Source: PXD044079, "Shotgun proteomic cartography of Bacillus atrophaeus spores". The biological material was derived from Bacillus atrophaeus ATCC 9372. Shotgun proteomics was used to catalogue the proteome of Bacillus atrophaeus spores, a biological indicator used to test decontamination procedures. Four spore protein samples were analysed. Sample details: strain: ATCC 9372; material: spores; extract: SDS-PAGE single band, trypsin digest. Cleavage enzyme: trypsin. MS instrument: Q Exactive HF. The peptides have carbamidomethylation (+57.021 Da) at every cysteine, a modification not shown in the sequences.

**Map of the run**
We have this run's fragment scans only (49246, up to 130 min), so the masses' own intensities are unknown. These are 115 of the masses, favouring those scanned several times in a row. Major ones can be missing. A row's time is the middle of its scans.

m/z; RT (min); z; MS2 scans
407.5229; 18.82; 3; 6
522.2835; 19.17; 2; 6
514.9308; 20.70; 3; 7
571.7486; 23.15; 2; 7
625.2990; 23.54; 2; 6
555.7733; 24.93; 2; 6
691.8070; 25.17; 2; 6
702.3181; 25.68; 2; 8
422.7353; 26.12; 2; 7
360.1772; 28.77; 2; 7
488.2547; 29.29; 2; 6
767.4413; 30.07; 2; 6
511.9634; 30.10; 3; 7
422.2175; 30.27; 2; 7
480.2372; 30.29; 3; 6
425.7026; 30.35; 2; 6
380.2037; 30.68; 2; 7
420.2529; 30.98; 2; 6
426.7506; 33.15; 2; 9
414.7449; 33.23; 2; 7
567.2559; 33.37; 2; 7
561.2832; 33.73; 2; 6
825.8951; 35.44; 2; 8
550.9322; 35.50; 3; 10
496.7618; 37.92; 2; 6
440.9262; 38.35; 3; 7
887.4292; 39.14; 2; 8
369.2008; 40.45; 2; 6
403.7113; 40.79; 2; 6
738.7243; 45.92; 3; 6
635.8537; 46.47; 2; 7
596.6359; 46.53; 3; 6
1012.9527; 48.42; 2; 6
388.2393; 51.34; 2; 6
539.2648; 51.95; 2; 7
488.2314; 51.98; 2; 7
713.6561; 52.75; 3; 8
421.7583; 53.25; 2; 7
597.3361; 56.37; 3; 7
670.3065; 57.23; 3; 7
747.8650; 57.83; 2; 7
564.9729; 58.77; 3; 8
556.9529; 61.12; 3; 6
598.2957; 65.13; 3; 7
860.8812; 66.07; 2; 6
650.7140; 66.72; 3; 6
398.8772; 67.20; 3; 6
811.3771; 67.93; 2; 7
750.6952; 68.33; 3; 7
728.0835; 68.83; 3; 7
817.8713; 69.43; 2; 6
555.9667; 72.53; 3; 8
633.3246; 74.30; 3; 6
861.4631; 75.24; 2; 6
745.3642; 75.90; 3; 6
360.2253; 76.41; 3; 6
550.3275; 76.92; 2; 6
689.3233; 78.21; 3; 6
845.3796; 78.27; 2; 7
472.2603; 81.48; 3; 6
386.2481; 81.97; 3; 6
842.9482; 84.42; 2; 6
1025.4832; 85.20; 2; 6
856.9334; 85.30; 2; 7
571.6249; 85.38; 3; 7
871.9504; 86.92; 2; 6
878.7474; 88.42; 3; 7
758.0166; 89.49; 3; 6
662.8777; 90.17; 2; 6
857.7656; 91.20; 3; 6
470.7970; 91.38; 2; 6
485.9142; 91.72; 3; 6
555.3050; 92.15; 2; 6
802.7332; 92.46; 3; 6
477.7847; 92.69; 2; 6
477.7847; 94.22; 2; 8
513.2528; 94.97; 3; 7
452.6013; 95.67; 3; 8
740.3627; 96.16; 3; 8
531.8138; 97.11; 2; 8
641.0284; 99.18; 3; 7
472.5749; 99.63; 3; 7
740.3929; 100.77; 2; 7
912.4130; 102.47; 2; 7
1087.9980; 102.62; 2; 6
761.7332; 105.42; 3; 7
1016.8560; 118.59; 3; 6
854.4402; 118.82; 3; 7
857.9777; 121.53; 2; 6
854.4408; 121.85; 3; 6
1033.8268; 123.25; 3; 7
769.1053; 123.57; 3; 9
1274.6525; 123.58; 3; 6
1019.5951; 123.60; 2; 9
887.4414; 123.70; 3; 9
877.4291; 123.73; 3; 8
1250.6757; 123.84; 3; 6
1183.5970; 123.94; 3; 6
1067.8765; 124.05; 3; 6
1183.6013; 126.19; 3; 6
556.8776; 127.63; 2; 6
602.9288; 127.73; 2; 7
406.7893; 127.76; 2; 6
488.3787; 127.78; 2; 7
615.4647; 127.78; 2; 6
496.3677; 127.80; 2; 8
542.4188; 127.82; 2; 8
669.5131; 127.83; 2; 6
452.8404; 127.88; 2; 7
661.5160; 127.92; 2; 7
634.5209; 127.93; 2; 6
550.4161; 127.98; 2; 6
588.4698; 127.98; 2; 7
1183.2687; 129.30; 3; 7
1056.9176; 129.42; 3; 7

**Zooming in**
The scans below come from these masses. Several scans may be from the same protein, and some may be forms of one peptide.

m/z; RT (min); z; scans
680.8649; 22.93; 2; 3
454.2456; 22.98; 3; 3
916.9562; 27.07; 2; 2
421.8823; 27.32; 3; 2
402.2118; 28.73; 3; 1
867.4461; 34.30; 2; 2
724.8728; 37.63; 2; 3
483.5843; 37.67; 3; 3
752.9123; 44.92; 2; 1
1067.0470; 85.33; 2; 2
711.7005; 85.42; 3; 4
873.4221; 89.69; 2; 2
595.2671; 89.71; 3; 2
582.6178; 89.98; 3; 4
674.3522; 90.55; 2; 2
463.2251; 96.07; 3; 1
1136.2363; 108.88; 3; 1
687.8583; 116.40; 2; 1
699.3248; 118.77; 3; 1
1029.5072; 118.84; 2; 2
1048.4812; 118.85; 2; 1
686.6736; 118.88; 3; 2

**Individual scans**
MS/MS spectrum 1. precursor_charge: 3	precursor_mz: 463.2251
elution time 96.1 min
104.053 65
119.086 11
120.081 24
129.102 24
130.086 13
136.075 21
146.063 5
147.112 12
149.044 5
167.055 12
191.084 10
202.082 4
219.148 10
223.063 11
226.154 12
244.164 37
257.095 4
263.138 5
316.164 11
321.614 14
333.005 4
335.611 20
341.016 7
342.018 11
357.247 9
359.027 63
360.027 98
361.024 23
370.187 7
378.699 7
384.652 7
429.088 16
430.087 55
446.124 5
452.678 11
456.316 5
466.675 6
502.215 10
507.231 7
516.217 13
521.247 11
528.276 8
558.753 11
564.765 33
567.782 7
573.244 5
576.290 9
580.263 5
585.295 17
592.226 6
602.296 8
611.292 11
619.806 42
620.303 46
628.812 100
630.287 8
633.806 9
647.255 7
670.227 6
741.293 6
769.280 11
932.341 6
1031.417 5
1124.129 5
Leading candidate: MSNGLEVYVLPK with a calcium ion in place of two protons (+37.947 Da); the site is not settled
Probability correct: 0.90
Also possible: none close
Protein: Processing protease (BATR1942_06235, A0ABM5LWW2)
Ion assignments: y11^2 628.812, immonium M 104.053, y11-NH3^2 620.303, y11-H2O^2 619.806, y2 244.164, y1-H2O 129.102, immonium Y 136.075, y10^2 585.295, y1-NH3 130.086, y1 147.112, y2-H2O 226.154, b7 769.280, a2 191.084, y10-H2O^2 576.290, y3 357.247, y9^2 528.276, b8 932.341, b6 670.227, a7 741.293, y4 456.316, b9 1031.417

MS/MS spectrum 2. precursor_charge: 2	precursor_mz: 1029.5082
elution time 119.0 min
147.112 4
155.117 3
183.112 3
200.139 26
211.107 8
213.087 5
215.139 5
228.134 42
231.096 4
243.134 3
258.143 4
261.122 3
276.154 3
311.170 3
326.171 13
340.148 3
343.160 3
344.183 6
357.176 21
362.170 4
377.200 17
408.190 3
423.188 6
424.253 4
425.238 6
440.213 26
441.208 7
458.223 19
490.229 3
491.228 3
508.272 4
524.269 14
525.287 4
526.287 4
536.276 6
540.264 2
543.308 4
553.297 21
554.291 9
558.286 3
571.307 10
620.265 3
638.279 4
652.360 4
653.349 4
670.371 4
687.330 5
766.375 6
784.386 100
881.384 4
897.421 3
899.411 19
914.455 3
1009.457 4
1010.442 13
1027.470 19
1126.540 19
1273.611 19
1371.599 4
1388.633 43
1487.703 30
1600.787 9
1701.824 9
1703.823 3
Leading candidate: NLETLVDFVQDPYFTEK
Probability correct: 0.99
Also possible: none close
Protein: Processing protease (BATR1942_06235, A0ABM5LWW2)
Ion assignments: y6 784.386, y11 1388.633, b2 228.134, y12 1487.703, a2 200.139, b4-H2O 440.213, b5-H2O 553.297, b3 357.176, y9 1126.540, y7 899.411, y10 1273.611, y8 1027.470, b4 458.223, y3 377.200, y4 524.269, int LET-H2O 326.171, y8-NH3 1010.442, b5 571.307, y14 1701.824, y13 1600.787, b2-NH3 211.107, y6-H2O 766.375, int LET 344.183, int DP 213.087, int TL 215.139, y5 687.330, y2-H2O 258.143, int ET 231.096, int PYFTE 638.279, b6 670.371, y11-NH3 1371.599, y8-H2O 1009.457, y1 147.112, b6-NH3 653.349, a5 543.308, b6-H2O 652.360, int VDF 362.170, int LE 243.134, int PY 261.122, int PYF 408.190, int VQD 343.160, b3-NH3 340.148, b8-H2O 914.455, int DFVQ 490.229, y2 276.154

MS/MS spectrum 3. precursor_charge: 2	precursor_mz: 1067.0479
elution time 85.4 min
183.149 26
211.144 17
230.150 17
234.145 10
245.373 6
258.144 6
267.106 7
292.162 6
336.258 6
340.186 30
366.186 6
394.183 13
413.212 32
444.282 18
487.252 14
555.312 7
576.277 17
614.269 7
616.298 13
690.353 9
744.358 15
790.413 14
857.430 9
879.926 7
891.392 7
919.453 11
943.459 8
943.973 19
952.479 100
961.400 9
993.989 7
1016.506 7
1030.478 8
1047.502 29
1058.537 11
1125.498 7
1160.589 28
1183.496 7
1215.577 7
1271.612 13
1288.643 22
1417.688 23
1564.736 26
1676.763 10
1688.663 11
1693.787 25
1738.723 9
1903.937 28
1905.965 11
Leading candidate: TKPIEFEQLQETLYHEK
Probability correct: 0.99
Also possible: none close
Protein: Processing protease (BATR1942_06235, A0ABM5LWW2)
Ion assignments: y15^2 952.479, y3 413.212, int PIE 340.186, y8 1047.502, y15 1903.937, y9 1160.589, int PI-CO 183.149, y12 1564.736, y13 1693.787, y11 1417.688, y10 1288.643, y15-NH3^2 943.973, int PI 211.144, y4 576.277, b2 230.150, int PIEFEQ 744.358, b8^2 487.252, y6 790.413, int PIEFE 616.298, y10-NH3 1271.612, y7 919.453, prec-NH3^2 1058.537, y13-NH3 1676.763, y8-NH3 1030.478, y15-H2O^2 943.459, y16^2 1016.506, b16^2 993.989, int HE 267.106, y2-H2O 258.144

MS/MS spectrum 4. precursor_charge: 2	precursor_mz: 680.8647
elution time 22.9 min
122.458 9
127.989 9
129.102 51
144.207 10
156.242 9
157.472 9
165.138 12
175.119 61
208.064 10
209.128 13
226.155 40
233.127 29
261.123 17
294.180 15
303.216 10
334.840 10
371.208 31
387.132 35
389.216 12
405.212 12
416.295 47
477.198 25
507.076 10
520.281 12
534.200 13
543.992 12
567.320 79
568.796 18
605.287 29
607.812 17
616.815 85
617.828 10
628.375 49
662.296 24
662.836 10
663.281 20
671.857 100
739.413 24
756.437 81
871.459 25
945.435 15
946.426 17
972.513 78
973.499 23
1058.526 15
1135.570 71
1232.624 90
Leading candidate: KPYTDQPDIKR
Probability correct: 0.99
Also possible: none close
Protein: Processing protease (BATR1942_06235, A0ABM5LWW2)
Ion assignments: prec-H2O^2 671.857, y10 1232.624, y10^2 616.815, y6 756.437, y8 972.513, y9 1135.570, y1 175.119, y5 628.375, y3 416.295, b2 226.155, b3-H2O 371.208, int PY-CO 233.127, b5 605.287, int PYTD 477.198, y7 871.459, y6-NH3 739.413, y10-H2O^2 607.812, int PY 261.123, b8 945.435, b9 1058.526, b2-NH3 209.128, b3 389.216, y2 303.216

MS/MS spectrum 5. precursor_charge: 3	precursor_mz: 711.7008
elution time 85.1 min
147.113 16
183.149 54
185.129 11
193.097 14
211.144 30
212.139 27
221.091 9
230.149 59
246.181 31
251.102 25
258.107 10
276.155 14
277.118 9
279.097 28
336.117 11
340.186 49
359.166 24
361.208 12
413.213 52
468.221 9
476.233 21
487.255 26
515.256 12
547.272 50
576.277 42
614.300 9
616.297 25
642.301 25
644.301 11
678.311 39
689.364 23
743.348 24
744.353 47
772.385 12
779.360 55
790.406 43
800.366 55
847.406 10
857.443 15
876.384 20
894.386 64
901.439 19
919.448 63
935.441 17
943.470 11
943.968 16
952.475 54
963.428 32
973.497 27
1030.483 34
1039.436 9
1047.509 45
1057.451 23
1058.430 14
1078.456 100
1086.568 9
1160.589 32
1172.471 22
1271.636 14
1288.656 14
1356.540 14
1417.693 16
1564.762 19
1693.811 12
Same neutral mass as scan 3, at another charge and at about the same time. The peaks in common include scan 3's y7, y8, y9, y10, y11, y12, y13 and y15^2.
Leading candidate: TKPIEFEQLQETLYHEK
Probability correct: 0.99
Also possible: none close
Protein: Processing protease (BATR1942_06235, A0ABM5LWW2)
Ion assignments: y7 919.448, b2 230.149, int PI-CO 183.149, y15^2 952.475, y3 413.213, int PIE 340.186, int PIEFEQ 744.353, y8 1047.509, y6 790.406, y4 576.277, y8-NH3 1030.483, y9 1160.589, int PI 211.144, b8 973.497, b2-H2O 212.139, b8^2 487.255, int PIEFE 616.297, y5 689.364, y7-H2O 901.439, y12 1564.762, y11 1417.693, y1 147.113, y15-NH3^2 943.968, y10 1288.656, y10-NH3 1271.636, y2 276.155, y8-H2O^2 515.256, y13 1693.811, y15-H2O^2 943.470, y13^2 847.406, int EQ 258.107, int EF 277.118
Further peaks fit a co-eluting peptide: SDRPWTGYDYDTMADDVK, charge 3, m/z 712.31; its peaks: y2 246.181, b3 359.166, y3 361.208, y4 476.233, y5 547.272, b5 642.301, y6 678.311, b6 743.348, y7 779.360, b7 800.366, y8 894.386, b8 963.428, y9 1057.451, b9 1078.456, y10 1172.471, b11 1356.540

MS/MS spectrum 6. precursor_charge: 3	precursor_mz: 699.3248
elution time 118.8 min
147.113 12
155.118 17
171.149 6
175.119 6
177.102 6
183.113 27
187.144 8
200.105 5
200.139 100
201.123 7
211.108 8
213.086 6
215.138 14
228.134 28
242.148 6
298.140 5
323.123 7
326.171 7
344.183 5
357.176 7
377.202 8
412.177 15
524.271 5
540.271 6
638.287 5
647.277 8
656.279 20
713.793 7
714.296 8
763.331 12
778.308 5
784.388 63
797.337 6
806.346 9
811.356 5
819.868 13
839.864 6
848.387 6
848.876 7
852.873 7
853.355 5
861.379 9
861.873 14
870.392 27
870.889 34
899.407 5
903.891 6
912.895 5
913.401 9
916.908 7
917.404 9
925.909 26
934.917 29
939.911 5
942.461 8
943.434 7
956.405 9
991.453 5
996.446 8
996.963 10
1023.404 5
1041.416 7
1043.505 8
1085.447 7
Relative to scan 2, this peptide measures about 37.95 Da heavier. Recurring here: scan 2's b2, b3, y1, y3, y4, y6 and y7.
Leading candidate: NLETLVDFVQDPYFTEK + a potassium ion in place of a proton (+37.956 Da) (site open)
Probability correct: 0.90
Also possible: none close
Protein: Processing protease (BATR1942_06235, A0ABM5LWW2)
Ion assignments: a2 200.139, y6 784.388, y14^2 isotope 870.889, y15^2 934.917, b2 228.134, y14^2 870.392, y15-H2O^2 925.909, y14-NH3^2 861.873, int TL 215.138, y13^2 819.868, y1 147.113, y12^2 763.331, b7-NH3 806.346, y14-H2O^2 861.379, y3 377.202, y11^2 isotope 714.296, b2-NH3 211.108, int TL-CO 187.144, y11^2 713.793, b3 357.176, int LET-H2O 326.171, int DP 213.086, int LET 344.183, y16^2 991.453, y7 899.407, y4 524.271, y13-NH3^2 811.356

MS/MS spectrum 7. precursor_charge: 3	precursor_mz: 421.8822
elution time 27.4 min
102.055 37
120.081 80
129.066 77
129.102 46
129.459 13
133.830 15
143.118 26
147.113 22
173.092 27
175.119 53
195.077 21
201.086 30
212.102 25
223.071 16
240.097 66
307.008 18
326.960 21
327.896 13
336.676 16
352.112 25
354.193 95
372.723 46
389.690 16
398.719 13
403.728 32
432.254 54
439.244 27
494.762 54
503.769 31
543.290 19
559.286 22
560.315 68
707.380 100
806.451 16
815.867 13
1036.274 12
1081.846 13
Leading candidate: EQEAVFQKER
Probability correct: 0.99
Also possible: none close
Protein: Processing protease (BATR1942_06235, A0ABM5LWW2)
Ion assignments: y5 707.380, y5^2 354.193, immonium F 120.081, y4 560.315, b2-H2O 240.097, y8-H2O^2 494.762, y3 432.254, y1 175.119, a1 102.055, y6^2 403.728, y8^2 503.769, int EA 201.086, y7^2 439.244, int EA-CO 173.092, y9-NH3^2 559.286, y4-NH3 543.290, y6 806.451

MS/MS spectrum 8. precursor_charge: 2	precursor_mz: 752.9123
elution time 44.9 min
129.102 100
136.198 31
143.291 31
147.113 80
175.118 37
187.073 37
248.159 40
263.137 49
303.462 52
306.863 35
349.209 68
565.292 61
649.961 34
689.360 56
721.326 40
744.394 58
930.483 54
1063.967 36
Leading candidate: KGFNKTYAVFTTK
Probability correct: 0.90
Also possible: none close
Protein: Processing protease (BATR1942_06235, A0ABM5LWW2)
Ion assignments: y1-H2O 129.102, y1 147.113, y3 349.209, prec-NH3^2 744.394, y8 930.483, y2 248.159

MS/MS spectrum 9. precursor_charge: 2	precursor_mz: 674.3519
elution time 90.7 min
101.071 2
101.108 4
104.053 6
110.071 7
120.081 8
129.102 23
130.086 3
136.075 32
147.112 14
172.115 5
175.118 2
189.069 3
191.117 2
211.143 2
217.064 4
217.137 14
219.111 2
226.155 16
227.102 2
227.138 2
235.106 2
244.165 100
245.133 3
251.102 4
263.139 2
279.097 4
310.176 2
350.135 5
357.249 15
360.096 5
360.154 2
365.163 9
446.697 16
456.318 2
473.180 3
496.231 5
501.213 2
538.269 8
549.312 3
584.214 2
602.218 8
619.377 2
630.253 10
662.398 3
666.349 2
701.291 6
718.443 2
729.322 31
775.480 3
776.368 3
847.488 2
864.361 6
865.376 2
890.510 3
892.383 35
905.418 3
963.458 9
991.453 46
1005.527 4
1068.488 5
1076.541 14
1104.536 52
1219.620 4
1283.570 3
Relative to scan 1, this peptide measures about 39.96 Da lighter. The peaks in common include that scan's y1, y2, y3 and y4. Shifted by that mass: scan 1's b6 to 630.253, b7 to 729.322, b8 to 892.383, b9 to 991.453.
Leading candidate: M[Oxidation]S[Dehydrated]NGLEVYVLPK
Probability correct: 0.85
Also possible: none close
Protein: Processing protease (BATR1942_06235, A0ABM5LWW2)
Ion assignments: y2 244.165, b10 1104.536, b9 991.453, b8 892.383, immonium Y 136.075, b7 729.322, y1-H2O 129.102, y2-H2O 226.155, y3 357.249, a10 1076.541, y1 147.112, b6 630.253, a9 963.458, immonium M 104.053, b2 217.064, immonium K 101.108, y1-NH3 130.086, a2 189.069, y5 619.377, y4 456.318, y6 718.443, int VY 263.139, y7 847.488, y2-NH3 227.138, b5 501.213, int LP 211.143

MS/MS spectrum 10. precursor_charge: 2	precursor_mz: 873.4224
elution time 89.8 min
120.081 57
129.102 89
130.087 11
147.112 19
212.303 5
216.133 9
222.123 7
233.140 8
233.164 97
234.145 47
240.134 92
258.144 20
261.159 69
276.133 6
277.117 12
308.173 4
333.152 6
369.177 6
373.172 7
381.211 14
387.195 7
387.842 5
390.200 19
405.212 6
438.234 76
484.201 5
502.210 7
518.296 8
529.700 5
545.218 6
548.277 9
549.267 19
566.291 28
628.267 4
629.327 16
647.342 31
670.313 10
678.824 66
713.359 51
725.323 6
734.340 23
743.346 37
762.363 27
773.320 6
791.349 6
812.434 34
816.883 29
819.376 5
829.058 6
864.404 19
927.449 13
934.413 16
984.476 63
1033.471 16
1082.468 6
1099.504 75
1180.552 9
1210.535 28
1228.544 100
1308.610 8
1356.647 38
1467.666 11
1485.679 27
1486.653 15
Leading candidate: LFEKEDGDVFQGFSK
Probability correct: 0.99
Also possible: none close
Protein: Processing protease (BATR1942_06235, A0ABM5LWW2)
Ion assignments: y11 1228.544, a2 233.164, int EK-H2O 240.134, y1-H2O 129.102, y4 438.234, y10 1099.504, b2 261.159, y12^2 678.824, y9 984.476, immonium F 120.081, y6 713.359, y2 234.145, y12 1356.647, y13^2 743.346, y7 812.434, b5 647.342, y14^2 816.883, y11-H2O 1210.535, y5 566.291, y13 1485.679, b6 762.363, y13-H2O^2 734.340, int EK 258.144, prec-H2O^2 864.404, b3 390.200, y1 147.112, y5-NH3 549.267, b8 934.413, b9 1033.471, b5-H2O 629.327, y3 381.211, y8 927.449, int FE 277.117, y13-H2O 1467.666, y1-NH3 130.087, y12-NH3^2 670.313, y5-H2O 548.277, b10 1180.552, y2-H2O 216.133, b11 1308.610, b4 518.296, int KED 373.172, int EKED 502.210, int FQ 276.133, int FEK 405.212, int FQG 333.152, y10-NH3 1082.468, b7 819.376

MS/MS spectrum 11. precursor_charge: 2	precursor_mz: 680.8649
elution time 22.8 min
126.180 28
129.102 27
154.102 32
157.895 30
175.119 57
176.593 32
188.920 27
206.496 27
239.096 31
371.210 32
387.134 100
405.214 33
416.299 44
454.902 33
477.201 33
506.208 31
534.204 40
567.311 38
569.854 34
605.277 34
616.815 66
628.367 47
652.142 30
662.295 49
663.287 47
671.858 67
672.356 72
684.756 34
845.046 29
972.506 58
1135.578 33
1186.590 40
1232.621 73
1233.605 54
The same precursor as scan 4 and at about the same time. The peaks in common include that scan's y1, y3, y5, y8, y9, y10 and y10^2.
Leading candidate: KPYTDQPDIKR
Probability correct: 0.99
Also possible: none close
Protein: Processing protease (BATR1942_06235, A0ABM5LWW2)
Ion assignments: y10 1232.621, prec-NH3^2 672.356, prec-H2O^2 671.858, y10^2 616.815, y8 972.506, y1 175.119, y5 628.367, y3 416.299, b10 1186.590, y9 1135.578, b3-H2O 371.210

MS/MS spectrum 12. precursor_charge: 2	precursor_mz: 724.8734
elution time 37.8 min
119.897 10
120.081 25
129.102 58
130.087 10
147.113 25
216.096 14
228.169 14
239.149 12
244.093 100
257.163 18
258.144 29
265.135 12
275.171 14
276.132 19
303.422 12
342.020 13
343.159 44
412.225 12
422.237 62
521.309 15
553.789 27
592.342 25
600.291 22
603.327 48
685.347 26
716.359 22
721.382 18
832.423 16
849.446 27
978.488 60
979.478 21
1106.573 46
Leading candidate: NEVKEQEAVFQK
Probability correct: 0.99
Also possible: none close
Protein: Processing protease (BATR1942_06235, A0ABM5LWW2)
Ion assignments: b2 244.093, y3 422.237, y8 978.488, y1-H2O 129.102, y10^2 603.327, y9 1106.573, b3 343.159, y2-NH3 258.144, y7 849.446, y9^2 553.789, y1 147.113, y5 592.342, immonium F 120.081, b5 600.291, prec-NH3^2 716.359, int FQ 276.132, y6 721.382, y7-NH3 832.423, y4 521.309, y2 275.171, int VK 228.169, a2 216.096, y1-NH3 130.087

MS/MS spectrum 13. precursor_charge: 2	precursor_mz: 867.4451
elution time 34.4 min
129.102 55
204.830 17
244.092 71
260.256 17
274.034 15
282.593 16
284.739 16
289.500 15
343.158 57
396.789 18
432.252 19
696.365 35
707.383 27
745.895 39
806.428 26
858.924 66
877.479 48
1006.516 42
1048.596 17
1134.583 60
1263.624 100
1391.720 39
Compared with scan 12, this peptide measures about 285.14 Da heavier. The peaks in common include scan 12's b2 and b3. Shifted by that mass: scan 12's y1 to 432.252 (y3 here), y3 to 707.383 (y5 here), y5 to 877.479 (y7 here), y6 to 1006.516 (y8 here), y7 to 1134.583 (y9 here).
Leading candidate: NEVKEQEAVFQKER
Probability correct: 0.99
Also possible: none close
Protein: Processing protease (BATR1942_06235, A0ABM5LWW2)
Ion assignments: y10 1263.624, b2 244.092, prec-NH3^2 858.924, y9 1134.583, b3 343.158, y7 877.479, y8 1006.516, y12^2 745.895, y11 1391.720, y11^2 696.365, y5 707.383, y3 432.252

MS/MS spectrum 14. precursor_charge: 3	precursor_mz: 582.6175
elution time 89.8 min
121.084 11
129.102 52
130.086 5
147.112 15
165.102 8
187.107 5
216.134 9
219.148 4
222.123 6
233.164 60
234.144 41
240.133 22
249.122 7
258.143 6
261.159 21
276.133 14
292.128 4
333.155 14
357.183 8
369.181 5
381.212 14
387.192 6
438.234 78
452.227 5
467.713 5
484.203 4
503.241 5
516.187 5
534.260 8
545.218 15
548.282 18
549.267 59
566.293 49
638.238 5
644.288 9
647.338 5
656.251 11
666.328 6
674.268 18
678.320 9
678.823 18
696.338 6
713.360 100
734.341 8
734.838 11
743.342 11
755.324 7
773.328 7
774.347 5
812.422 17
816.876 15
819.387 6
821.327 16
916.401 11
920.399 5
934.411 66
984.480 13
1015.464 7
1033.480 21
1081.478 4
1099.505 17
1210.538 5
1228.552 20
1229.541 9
Same neutral mass as scan 10, at another charge and at about the same time. The peaks in common include scan 10's y6, y7, y9, y10, y11, y12^2, y13^2 and y14^2.
Leading candidate: LFEKEDGDVFQGFSK
Probability correct: 0.99
Also possible: none close
Protein: Processing protease (BATR1942_06235, A0ABM5LWW2)
Ion assignments: y6 713.360, y4 438.234, b8 934.411, a2 233.164, y5-NH3 549.267, y1-H2O 129.102, y5 566.293, y2 234.144, int EK-H2O 240.133, b9 1033.480, b2 261.159, y11 1228.552, y12^2 678.823, y5-H2O 548.282, y10 1099.505, y7 812.422, y14^2 816.876, y1 147.112, int FQG 333.155, y3 381.212, int FQ 276.133, y9 984.480, y13-NH3^2 734.838, b8-H2O 916.401, y13^2 743.342, y2-H2O 216.134, y13-H2O^2 734.341, y6^2 357.183, b9-H2O 1015.464, int EK 258.143, y6-NH3 696.338, b7 819.387, b8^2 467.713, b5 647.338, y11-H2O 1210.538, y1-NH3 130.086, int GFS 292.128

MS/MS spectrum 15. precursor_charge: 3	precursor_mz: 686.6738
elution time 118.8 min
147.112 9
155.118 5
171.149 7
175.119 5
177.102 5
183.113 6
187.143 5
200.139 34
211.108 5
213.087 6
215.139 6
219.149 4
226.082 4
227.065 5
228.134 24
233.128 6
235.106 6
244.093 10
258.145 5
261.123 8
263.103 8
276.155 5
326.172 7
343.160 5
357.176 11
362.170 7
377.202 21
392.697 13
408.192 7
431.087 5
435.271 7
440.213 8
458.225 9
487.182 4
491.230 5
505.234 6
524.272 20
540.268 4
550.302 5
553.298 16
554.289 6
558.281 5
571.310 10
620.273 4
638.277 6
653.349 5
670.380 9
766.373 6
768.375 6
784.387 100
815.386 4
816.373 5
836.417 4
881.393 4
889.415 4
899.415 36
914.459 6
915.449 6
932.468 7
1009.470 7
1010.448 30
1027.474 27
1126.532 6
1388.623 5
Same neutral mass as scan 2, in a different charge state and at about the same time. The peaks in common include scan 2's y2, y3, y4, y6, y7, y8, y9 and y11.
Leading candidate: NLETLVDFVQDPYFTEK
Probability correct: 0.99
Also possible: none close
Protein: Processing protease (BATR1942_06235, A0ABM5LWW2)
Ion assignments: y6 784.387, y7 899.415, a2 200.139, y8-NH3 1010.448, y8 1027.474, b2 228.134, y3 377.202, y4 524.272, b5-H2O 553.298, y6^2 392.697, b3 357.176, b5 571.310, int QD 244.093, y1 147.112, b4 458.225, b6 670.380, int PY 261.123, b4-H2O 440.213, int DF 263.103, int VDF 362.170, b8 932.468, y8-H2O 1009.470, int PYF 408.192, b8-NH3 915.449, int DP 213.087, y8-H2O^2 505.234, int DF-CO 235.106, b8-H2O 914.459, int PY-CO 233.128, int TL 215.139, y6-H2O 766.373, int PYFTE 638.277, b7-NH3 768.375, y9 1126.532, y2 276.155, int TL-CO 187.143, y2-H2O 258.145, b2-NH3 211.108, y11 1388.623, int VQD 343.160, b6-NH3 653.349

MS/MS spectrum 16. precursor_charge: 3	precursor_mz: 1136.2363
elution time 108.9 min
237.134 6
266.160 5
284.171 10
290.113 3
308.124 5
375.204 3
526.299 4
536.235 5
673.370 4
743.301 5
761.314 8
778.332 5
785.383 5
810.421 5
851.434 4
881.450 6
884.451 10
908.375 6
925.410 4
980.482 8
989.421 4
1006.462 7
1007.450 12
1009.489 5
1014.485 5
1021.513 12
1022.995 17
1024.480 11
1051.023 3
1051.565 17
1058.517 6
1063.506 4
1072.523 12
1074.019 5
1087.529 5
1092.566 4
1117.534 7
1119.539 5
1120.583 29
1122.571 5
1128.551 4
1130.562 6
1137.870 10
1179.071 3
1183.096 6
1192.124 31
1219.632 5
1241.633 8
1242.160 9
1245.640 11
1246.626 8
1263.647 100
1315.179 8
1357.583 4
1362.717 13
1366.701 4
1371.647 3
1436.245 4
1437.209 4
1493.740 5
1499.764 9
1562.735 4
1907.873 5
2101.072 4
Leading candidate: YGSIDNQFVPLGKEEMVHVPDGIAHFLEHK
Probability correct: 0.99
Also possible: none close
Protein: Processing protease (BATR1942_06235, A0ABM5LWW2)
Ion assignments: y11 1263.647, y21^2 1192.124, b18^2 1022.995, y9 1051.565, y12 1362.717, b9-NH3 1007.450, b19^2 1072.523, y11-H2O 1245.640, b9 1024.480, y2 284.171, y13 1499.764, y23^2 1315.179, b7-NH3 761.314, y22^2 1241.633, y11-NH3 1246.626, b9-H2O 1006.462, y18^2 1058.517, int VH 237.134, y21-H2O^2 1183.096, prec-NH3^3 1130.562, b8-NH3 908.375, y7 881.450, y26^2 1493.740, b5 536.235, b3 308.124, b18-NH3^2 1014.485, y6 810.421, b7 778.332, y2-H2O 266.160, b8 925.410, y4 526.299, y5 673.370, b19-H2O^2 1063.506, y25^2 1436.245, b3-H2O 290.113, int QFV 375.204

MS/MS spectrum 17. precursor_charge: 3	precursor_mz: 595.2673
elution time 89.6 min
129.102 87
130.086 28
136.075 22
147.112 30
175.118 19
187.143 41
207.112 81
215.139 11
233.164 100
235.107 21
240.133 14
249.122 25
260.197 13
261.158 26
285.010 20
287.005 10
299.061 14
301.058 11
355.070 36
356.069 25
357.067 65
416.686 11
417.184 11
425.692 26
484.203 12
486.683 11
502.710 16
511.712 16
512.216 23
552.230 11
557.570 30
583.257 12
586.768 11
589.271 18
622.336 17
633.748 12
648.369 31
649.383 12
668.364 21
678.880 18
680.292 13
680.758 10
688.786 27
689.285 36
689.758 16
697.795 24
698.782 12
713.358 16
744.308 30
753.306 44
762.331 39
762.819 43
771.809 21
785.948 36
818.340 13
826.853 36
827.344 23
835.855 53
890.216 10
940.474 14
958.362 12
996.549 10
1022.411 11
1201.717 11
Against scan 14, this peptide measures about 37.95 Da heavier. Recurring here: that scan's b2, y1 and y6. Moved by the same mass, divided by the ion's charge: that scan's b8^2 to 486.683, y9 to 1022.411, y12^2 to 697.795, y14^2 to 835.855.
Leading candidate: LFEKEDGDVFQGFSK + a calcium ion in place of two protons (+37.947 Da) (site open)
Probability correct: 0.90
Also possible: none close
Protein: Processing protease (BATR1942_06235, A0ABM5LWW2)
Ion assignments: a2 233.164, y1-H2O 129.102, y14^2 835.855, y13-H2O^2 753.306, y14-H2O^2 826.853, y12-NH3^2 689.285, y14^3 557.570, y1 147.112, y1-NH3 130.086, y12-H2O^2 688.786, b2 261.158, y12^2 697.795, y14-NH3^2 827.344, y9^2 511.712, y9-H2O^2 502.710, y6 713.358, y11^2 633.748, y9 1022.411, b8^2 486.683

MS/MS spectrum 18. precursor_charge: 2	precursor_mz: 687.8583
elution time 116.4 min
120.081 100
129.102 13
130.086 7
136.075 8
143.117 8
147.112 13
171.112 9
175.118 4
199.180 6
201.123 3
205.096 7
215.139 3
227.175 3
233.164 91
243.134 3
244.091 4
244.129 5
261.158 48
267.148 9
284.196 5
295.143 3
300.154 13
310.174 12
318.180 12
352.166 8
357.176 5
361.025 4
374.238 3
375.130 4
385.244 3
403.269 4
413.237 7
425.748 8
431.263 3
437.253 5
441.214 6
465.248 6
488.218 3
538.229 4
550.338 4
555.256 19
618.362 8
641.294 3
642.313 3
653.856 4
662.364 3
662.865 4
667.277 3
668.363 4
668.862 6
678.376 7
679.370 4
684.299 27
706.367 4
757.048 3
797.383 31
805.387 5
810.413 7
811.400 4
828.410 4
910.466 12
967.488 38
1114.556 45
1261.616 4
Leading candidate: LFFGLIENMYK
Probability correct: 0.99
Also possible: none close
Protein: Processing protease (BATR1942_06235, A0ABM5LWW2)
Ion assignments: immonium F 120.081, a2 233.164, b2 261.158, y9 1114.556, y8 967.488, y6 797.383, y5 684.299, y4 555.256, y1 147.112, y1-H2O 129.102, int FGL 318.180, y7 910.466, y2 310.174, int GL 171.112, int FF-CO 267.148, immonium Y 136.075, int GL-CO 143.117, int FFG 352.166, int GLIE 413.237, int FG 205.096, y1-NH3 130.086, int LI-CO 199.180, y3 441.214, b4 465.248, a4 437.253, int IEN 357.176, int GLI 284.196, y10 1261.616, int ENM 375.130, y4-NH3 538.229, int EN 244.091, int IE 243.134, int FF 295.143, int FGLI 431.263, int LI 227.175, y5-NH3 667.277, int IENM 488.218, int IE-CO 215.139

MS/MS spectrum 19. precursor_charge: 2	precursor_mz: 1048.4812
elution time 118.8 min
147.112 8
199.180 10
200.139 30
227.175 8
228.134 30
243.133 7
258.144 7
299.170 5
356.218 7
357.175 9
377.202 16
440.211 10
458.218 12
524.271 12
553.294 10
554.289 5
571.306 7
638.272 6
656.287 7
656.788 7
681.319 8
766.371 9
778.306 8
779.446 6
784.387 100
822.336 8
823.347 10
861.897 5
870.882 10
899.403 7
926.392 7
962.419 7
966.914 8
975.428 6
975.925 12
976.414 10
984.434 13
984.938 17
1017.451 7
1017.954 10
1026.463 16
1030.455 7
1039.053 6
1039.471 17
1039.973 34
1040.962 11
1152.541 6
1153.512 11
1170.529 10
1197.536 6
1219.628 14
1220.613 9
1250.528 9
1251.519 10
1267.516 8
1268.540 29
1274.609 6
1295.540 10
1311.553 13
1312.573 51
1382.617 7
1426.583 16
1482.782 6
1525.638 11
Against scan 2, this peptide measures about 37.95 Da heavier. The peaks in common include that scan's b3, b4, b5, y1, y3, y4, y6 and y7. Shifted by that mass: scan 2's y11 to 1426.583, y12 to 1525.638.
Leading candidate: NLETLVDFVQDPYFTEK + a calcium ion in place of two protons (+37.947 Da) (site open)
Probability correct: 0.90
Also possible: none close
Protein: Processing protease (BATR1942_06235, A0ABM5LWW2)
Ion assignments: y6 784.387, b11 1312.573, prec-NH3^2 1039.973, b2 228.134, a2 200.139, prec-H2O^2 1039.471, y11 1426.583, y3 377.202, y4 524.271, b4 458.218, y12 1525.638, b11-NH3 1295.540, b4-H2O 440.211, b7 823.347, b5-H2O 553.294, b3 357.175, y6-H2O 766.371, y1 147.112, y15-NH3^2 926.392, b5 571.306, y2-H2O 258.144, y7 899.403, int LE 243.133, b10 1197.536, y14-NH3^2 861.897, b5-NH3 554.289

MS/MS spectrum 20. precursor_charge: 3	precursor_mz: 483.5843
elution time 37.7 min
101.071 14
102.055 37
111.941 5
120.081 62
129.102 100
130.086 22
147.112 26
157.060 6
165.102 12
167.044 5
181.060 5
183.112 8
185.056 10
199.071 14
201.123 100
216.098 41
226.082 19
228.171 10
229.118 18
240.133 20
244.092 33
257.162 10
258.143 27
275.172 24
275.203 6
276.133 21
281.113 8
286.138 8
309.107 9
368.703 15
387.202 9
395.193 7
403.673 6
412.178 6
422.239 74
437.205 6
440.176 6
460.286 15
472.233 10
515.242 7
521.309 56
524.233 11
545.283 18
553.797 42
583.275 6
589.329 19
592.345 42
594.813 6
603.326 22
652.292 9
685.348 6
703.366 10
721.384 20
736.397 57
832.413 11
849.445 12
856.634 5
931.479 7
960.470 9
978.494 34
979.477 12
Same neutral mass as scan 12, in a different charge state and at about the same time. Shared peaks include scan 12's y3, y4, y5, y6, y7, y8, y9^2 and y10^2.
Leading candidate: NEVKEQEAVFQK
Probability correct: 0.99
Also possible: none close
Protein: Processing protease (BATR1942_06235, A0ABM5LWW2)
Ion assignments: int EV-CO 201.123, y1-H2O 129.102, y3 422.239, immonium F 120.081, y4 521.309, y9^2 553.797, y5 592.345, a2 216.098, immonium E 102.055, y8 978.494, b2 244.092, y2-NH3 258.143, y1 147.112, y2 275.172, y10^2 603.326, y1-NH3 130.086, int FQ 276.133, y6 721.384, b2-H2O 226.082, int EV 229.118, y9-NH3^2 545.283, immonium Q 101.071, y7 849.445, y7-NH3 832.413, y2-H2O 257.162, y6-H2O 703.366, int VK 228.171, y8-H2O 960.470, int KEQE 515.242, b5-NH3 583.275, y10-NH3^2 594.813

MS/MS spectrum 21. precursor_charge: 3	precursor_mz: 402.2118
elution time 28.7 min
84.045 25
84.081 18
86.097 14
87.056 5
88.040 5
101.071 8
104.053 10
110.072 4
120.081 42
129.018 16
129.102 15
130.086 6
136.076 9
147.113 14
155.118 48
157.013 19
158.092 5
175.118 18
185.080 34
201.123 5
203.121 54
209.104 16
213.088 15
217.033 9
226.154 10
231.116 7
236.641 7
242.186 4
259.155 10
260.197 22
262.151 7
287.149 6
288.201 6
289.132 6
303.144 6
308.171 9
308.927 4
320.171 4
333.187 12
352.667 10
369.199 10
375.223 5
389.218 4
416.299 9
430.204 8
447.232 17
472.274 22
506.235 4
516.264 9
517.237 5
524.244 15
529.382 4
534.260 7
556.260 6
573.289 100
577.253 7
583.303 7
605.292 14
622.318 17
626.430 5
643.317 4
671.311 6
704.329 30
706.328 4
Against scan 4, this peptide measures about 156.10 Da lighter. The peaks in common include that scan's b2, b3 and b5. Shifted by that mass: that scan's y2 to 147.113 (y1 here), y3 to 260.197 (y2 here), y5 to 472.274 (y4 here).
Leading candidate: KPYTDQPDIK
Probability correct: 0.99
Also possible: none close
Protein: Processing protease (BATR1942_06235, A0ABM5LWW2)
Ion assignments: immonium Q-NH3 84.045, y4 472.274, y2 260.197, immonium K-NH3 84.081, y1-H2O 129.102, y1 147.113, immonium L/I 86.097, b5 605.292, b2 226.154, immonium Y 136.076, immonium Q 101.071, y4^2 236.641, y5-NH3 583.303, y1-NH3 130.086, immonium D 88.040, y3 375.223, b3 389.218, y2-H2O 242.186
Further peaks fit a co-eluting peptide: AHVTDFSNASR, charge 3, m/z 402.20; its peaks: y1 175.118, b2 209.104, y2 262.151, b3 308.171, y3 333.187, y4 447.232, b5 524.244, y5 534.260, b6 671.311

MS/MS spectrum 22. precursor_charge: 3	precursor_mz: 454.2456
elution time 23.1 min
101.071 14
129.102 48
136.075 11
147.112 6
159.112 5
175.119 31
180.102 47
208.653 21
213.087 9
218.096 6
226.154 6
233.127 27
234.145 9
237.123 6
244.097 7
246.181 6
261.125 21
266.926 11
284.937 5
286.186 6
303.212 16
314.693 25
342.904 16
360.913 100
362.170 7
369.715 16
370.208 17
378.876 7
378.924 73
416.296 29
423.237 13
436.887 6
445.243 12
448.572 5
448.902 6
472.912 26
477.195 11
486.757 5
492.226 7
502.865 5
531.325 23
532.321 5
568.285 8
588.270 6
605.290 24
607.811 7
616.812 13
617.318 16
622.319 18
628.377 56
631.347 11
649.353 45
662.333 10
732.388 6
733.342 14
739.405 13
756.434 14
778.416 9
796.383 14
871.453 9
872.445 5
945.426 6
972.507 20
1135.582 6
The same neutral mass as scan 4, in a different charge state and at about the same time. The peaks in common include that scan's y2, y3, y5, y6, y7, y8, y9 and y10^2.
Leading candidate: KPYTDQPDIKR
Probability correct: 0.99
Also possible: none close
Protein: Processing protease (BATR1942_06235, A0ABM5LWW2)
Ion assignments: y5 628.377, y1 175.119, y3 416.296, y5^2 314.693, b5 605.290, y4 531.325, y3^2 208.653, y8 972.507, y6-NH3^2 370.208, y10^2 isotope 617.318, y6-H2O^2 369.715, y2 303.212, y6 756.434, immonium Q 101.071, b6 733.342, y10^2 616.812, y6-NH3 739.405, immonium Y 136.075, int PYTD 477.195, y7 871.453, y9^2 568.285, int PYT 362.170, y10-H2O^2 607.811, b5-NH3 588.270, y9 1135.582, b4-NH3^2 237.123, b2 226.154, b8 945.426, y2-NH3 286.186, y8^2 486.757, prec-NH3^3 448.572

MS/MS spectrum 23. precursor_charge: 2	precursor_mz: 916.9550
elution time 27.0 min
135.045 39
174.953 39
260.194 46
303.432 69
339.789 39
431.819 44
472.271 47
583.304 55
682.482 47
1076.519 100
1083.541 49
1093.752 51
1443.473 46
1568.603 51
Leading candidate: ENQEKKPYTDQPDIK
Probability correct: 0.60
Also possible: none close
Protein: Processing protease (BATR1942_06235, A0ABM5LWW2), if the peptide is right
Ion assignments: y9 1076.519, y5-NH3 583.304, y4 472.271, y2 260.194

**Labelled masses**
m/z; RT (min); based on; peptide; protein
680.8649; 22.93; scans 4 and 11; KPYTDQPDIKR; Processing protease (A0ABM5LWW2)
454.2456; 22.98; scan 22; KPYTDQPDIKR; Processing protease (A0ABM5LWW2)
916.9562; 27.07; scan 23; ENQEKKPYTDQPDIK (uncertain); Processing protease (A0ABM5LWW2), if the peptide is right
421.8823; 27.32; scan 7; EQEAVFQKER; Processing protease (A0ABM5LWW2)
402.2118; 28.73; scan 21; KPYTDQPDIK; Processing protease (A0ABM5LWW2)
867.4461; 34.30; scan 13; NEVKEQEAVFQKER; Processing protease (A0ABM5LWW2)
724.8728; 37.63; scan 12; NEVKEQEAVFQK; Processing protease (A0ABM5LWW2)
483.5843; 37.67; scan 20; NEVKEQEAVFQK; Processing protease (A0ABM5LWW2)
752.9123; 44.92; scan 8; KGFNKTYAVFTTK; Processing protease (A0ABM5LWW2)
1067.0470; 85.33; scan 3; TKPIEFEQLQETLYHEK; Processing protease (A0ABM5LWW2)
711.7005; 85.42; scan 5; TKPIEFEQLQETLYHEK; Processing protease (A0ABM5LWW2)
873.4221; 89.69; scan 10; LFEKEDGDVFQGFSK; Processing protease (A0ABM5LWW2)
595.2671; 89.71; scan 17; LFEKEDGDVFQGFSK and a calcium ion in place of two protons (+37.947 Da), position not fixed by the fragments; Processing protease (A0ABM5LWW2)
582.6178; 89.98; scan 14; LFEKEDGDVFQGFSK; Processing protease (A0ABM5LWW2)
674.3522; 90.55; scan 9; M[Oxidation]S[Dehydrated]NGLEVYVLPK; Processing protease (A0ABM5LWW2)
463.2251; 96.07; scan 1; MSNGLEVYVLPK and a calcium ion in place of two protons (+37.947 Da), position not fixed by the fragments; Processing protease (A0ABM5LWW2)
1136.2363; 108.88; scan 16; YGSIDNQFVPLGKEEMVHVPDGIAHFLEHK; Processing protease (A0ABM5LWW2)
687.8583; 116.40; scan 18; LFFGLIENMYK; Processing protease (A0ABM5LWW2)
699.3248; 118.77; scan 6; NLETLVDFVQDPYFTEK plus a potassium ion in place of a proton (+37.956 Da), site not determined; Processing protease (A0ABM5LWW2)
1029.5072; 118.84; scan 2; NLETLVDFVQDPYFTEK; Processing protease (A0ABM5LWW2)
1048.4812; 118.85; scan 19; NLETLVDFVQDPYFTEK and a calcium ion in place of two protons (+37.947 Da), position not fixed by the fragments; Processing protease (A0ABM5LWW2)
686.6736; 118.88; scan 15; NLETLVDFVQDPYFTEK; Processing protease (A0ABM5LWW2)

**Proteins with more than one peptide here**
- Scans 1, 2, 3, 4, 5, 6, 7, 8, 9, 10, 11, 12, 13, 14, 15, 16, 17, 18, 19, 20, 21 and 22: 12 peptides of Processing protease (BATR1942_06235, A0ABM5LWW2). These scans cover residues 2-88, 115-131, 155-165 and 225-249 of its 428 residues. Scan 23 may belong here too.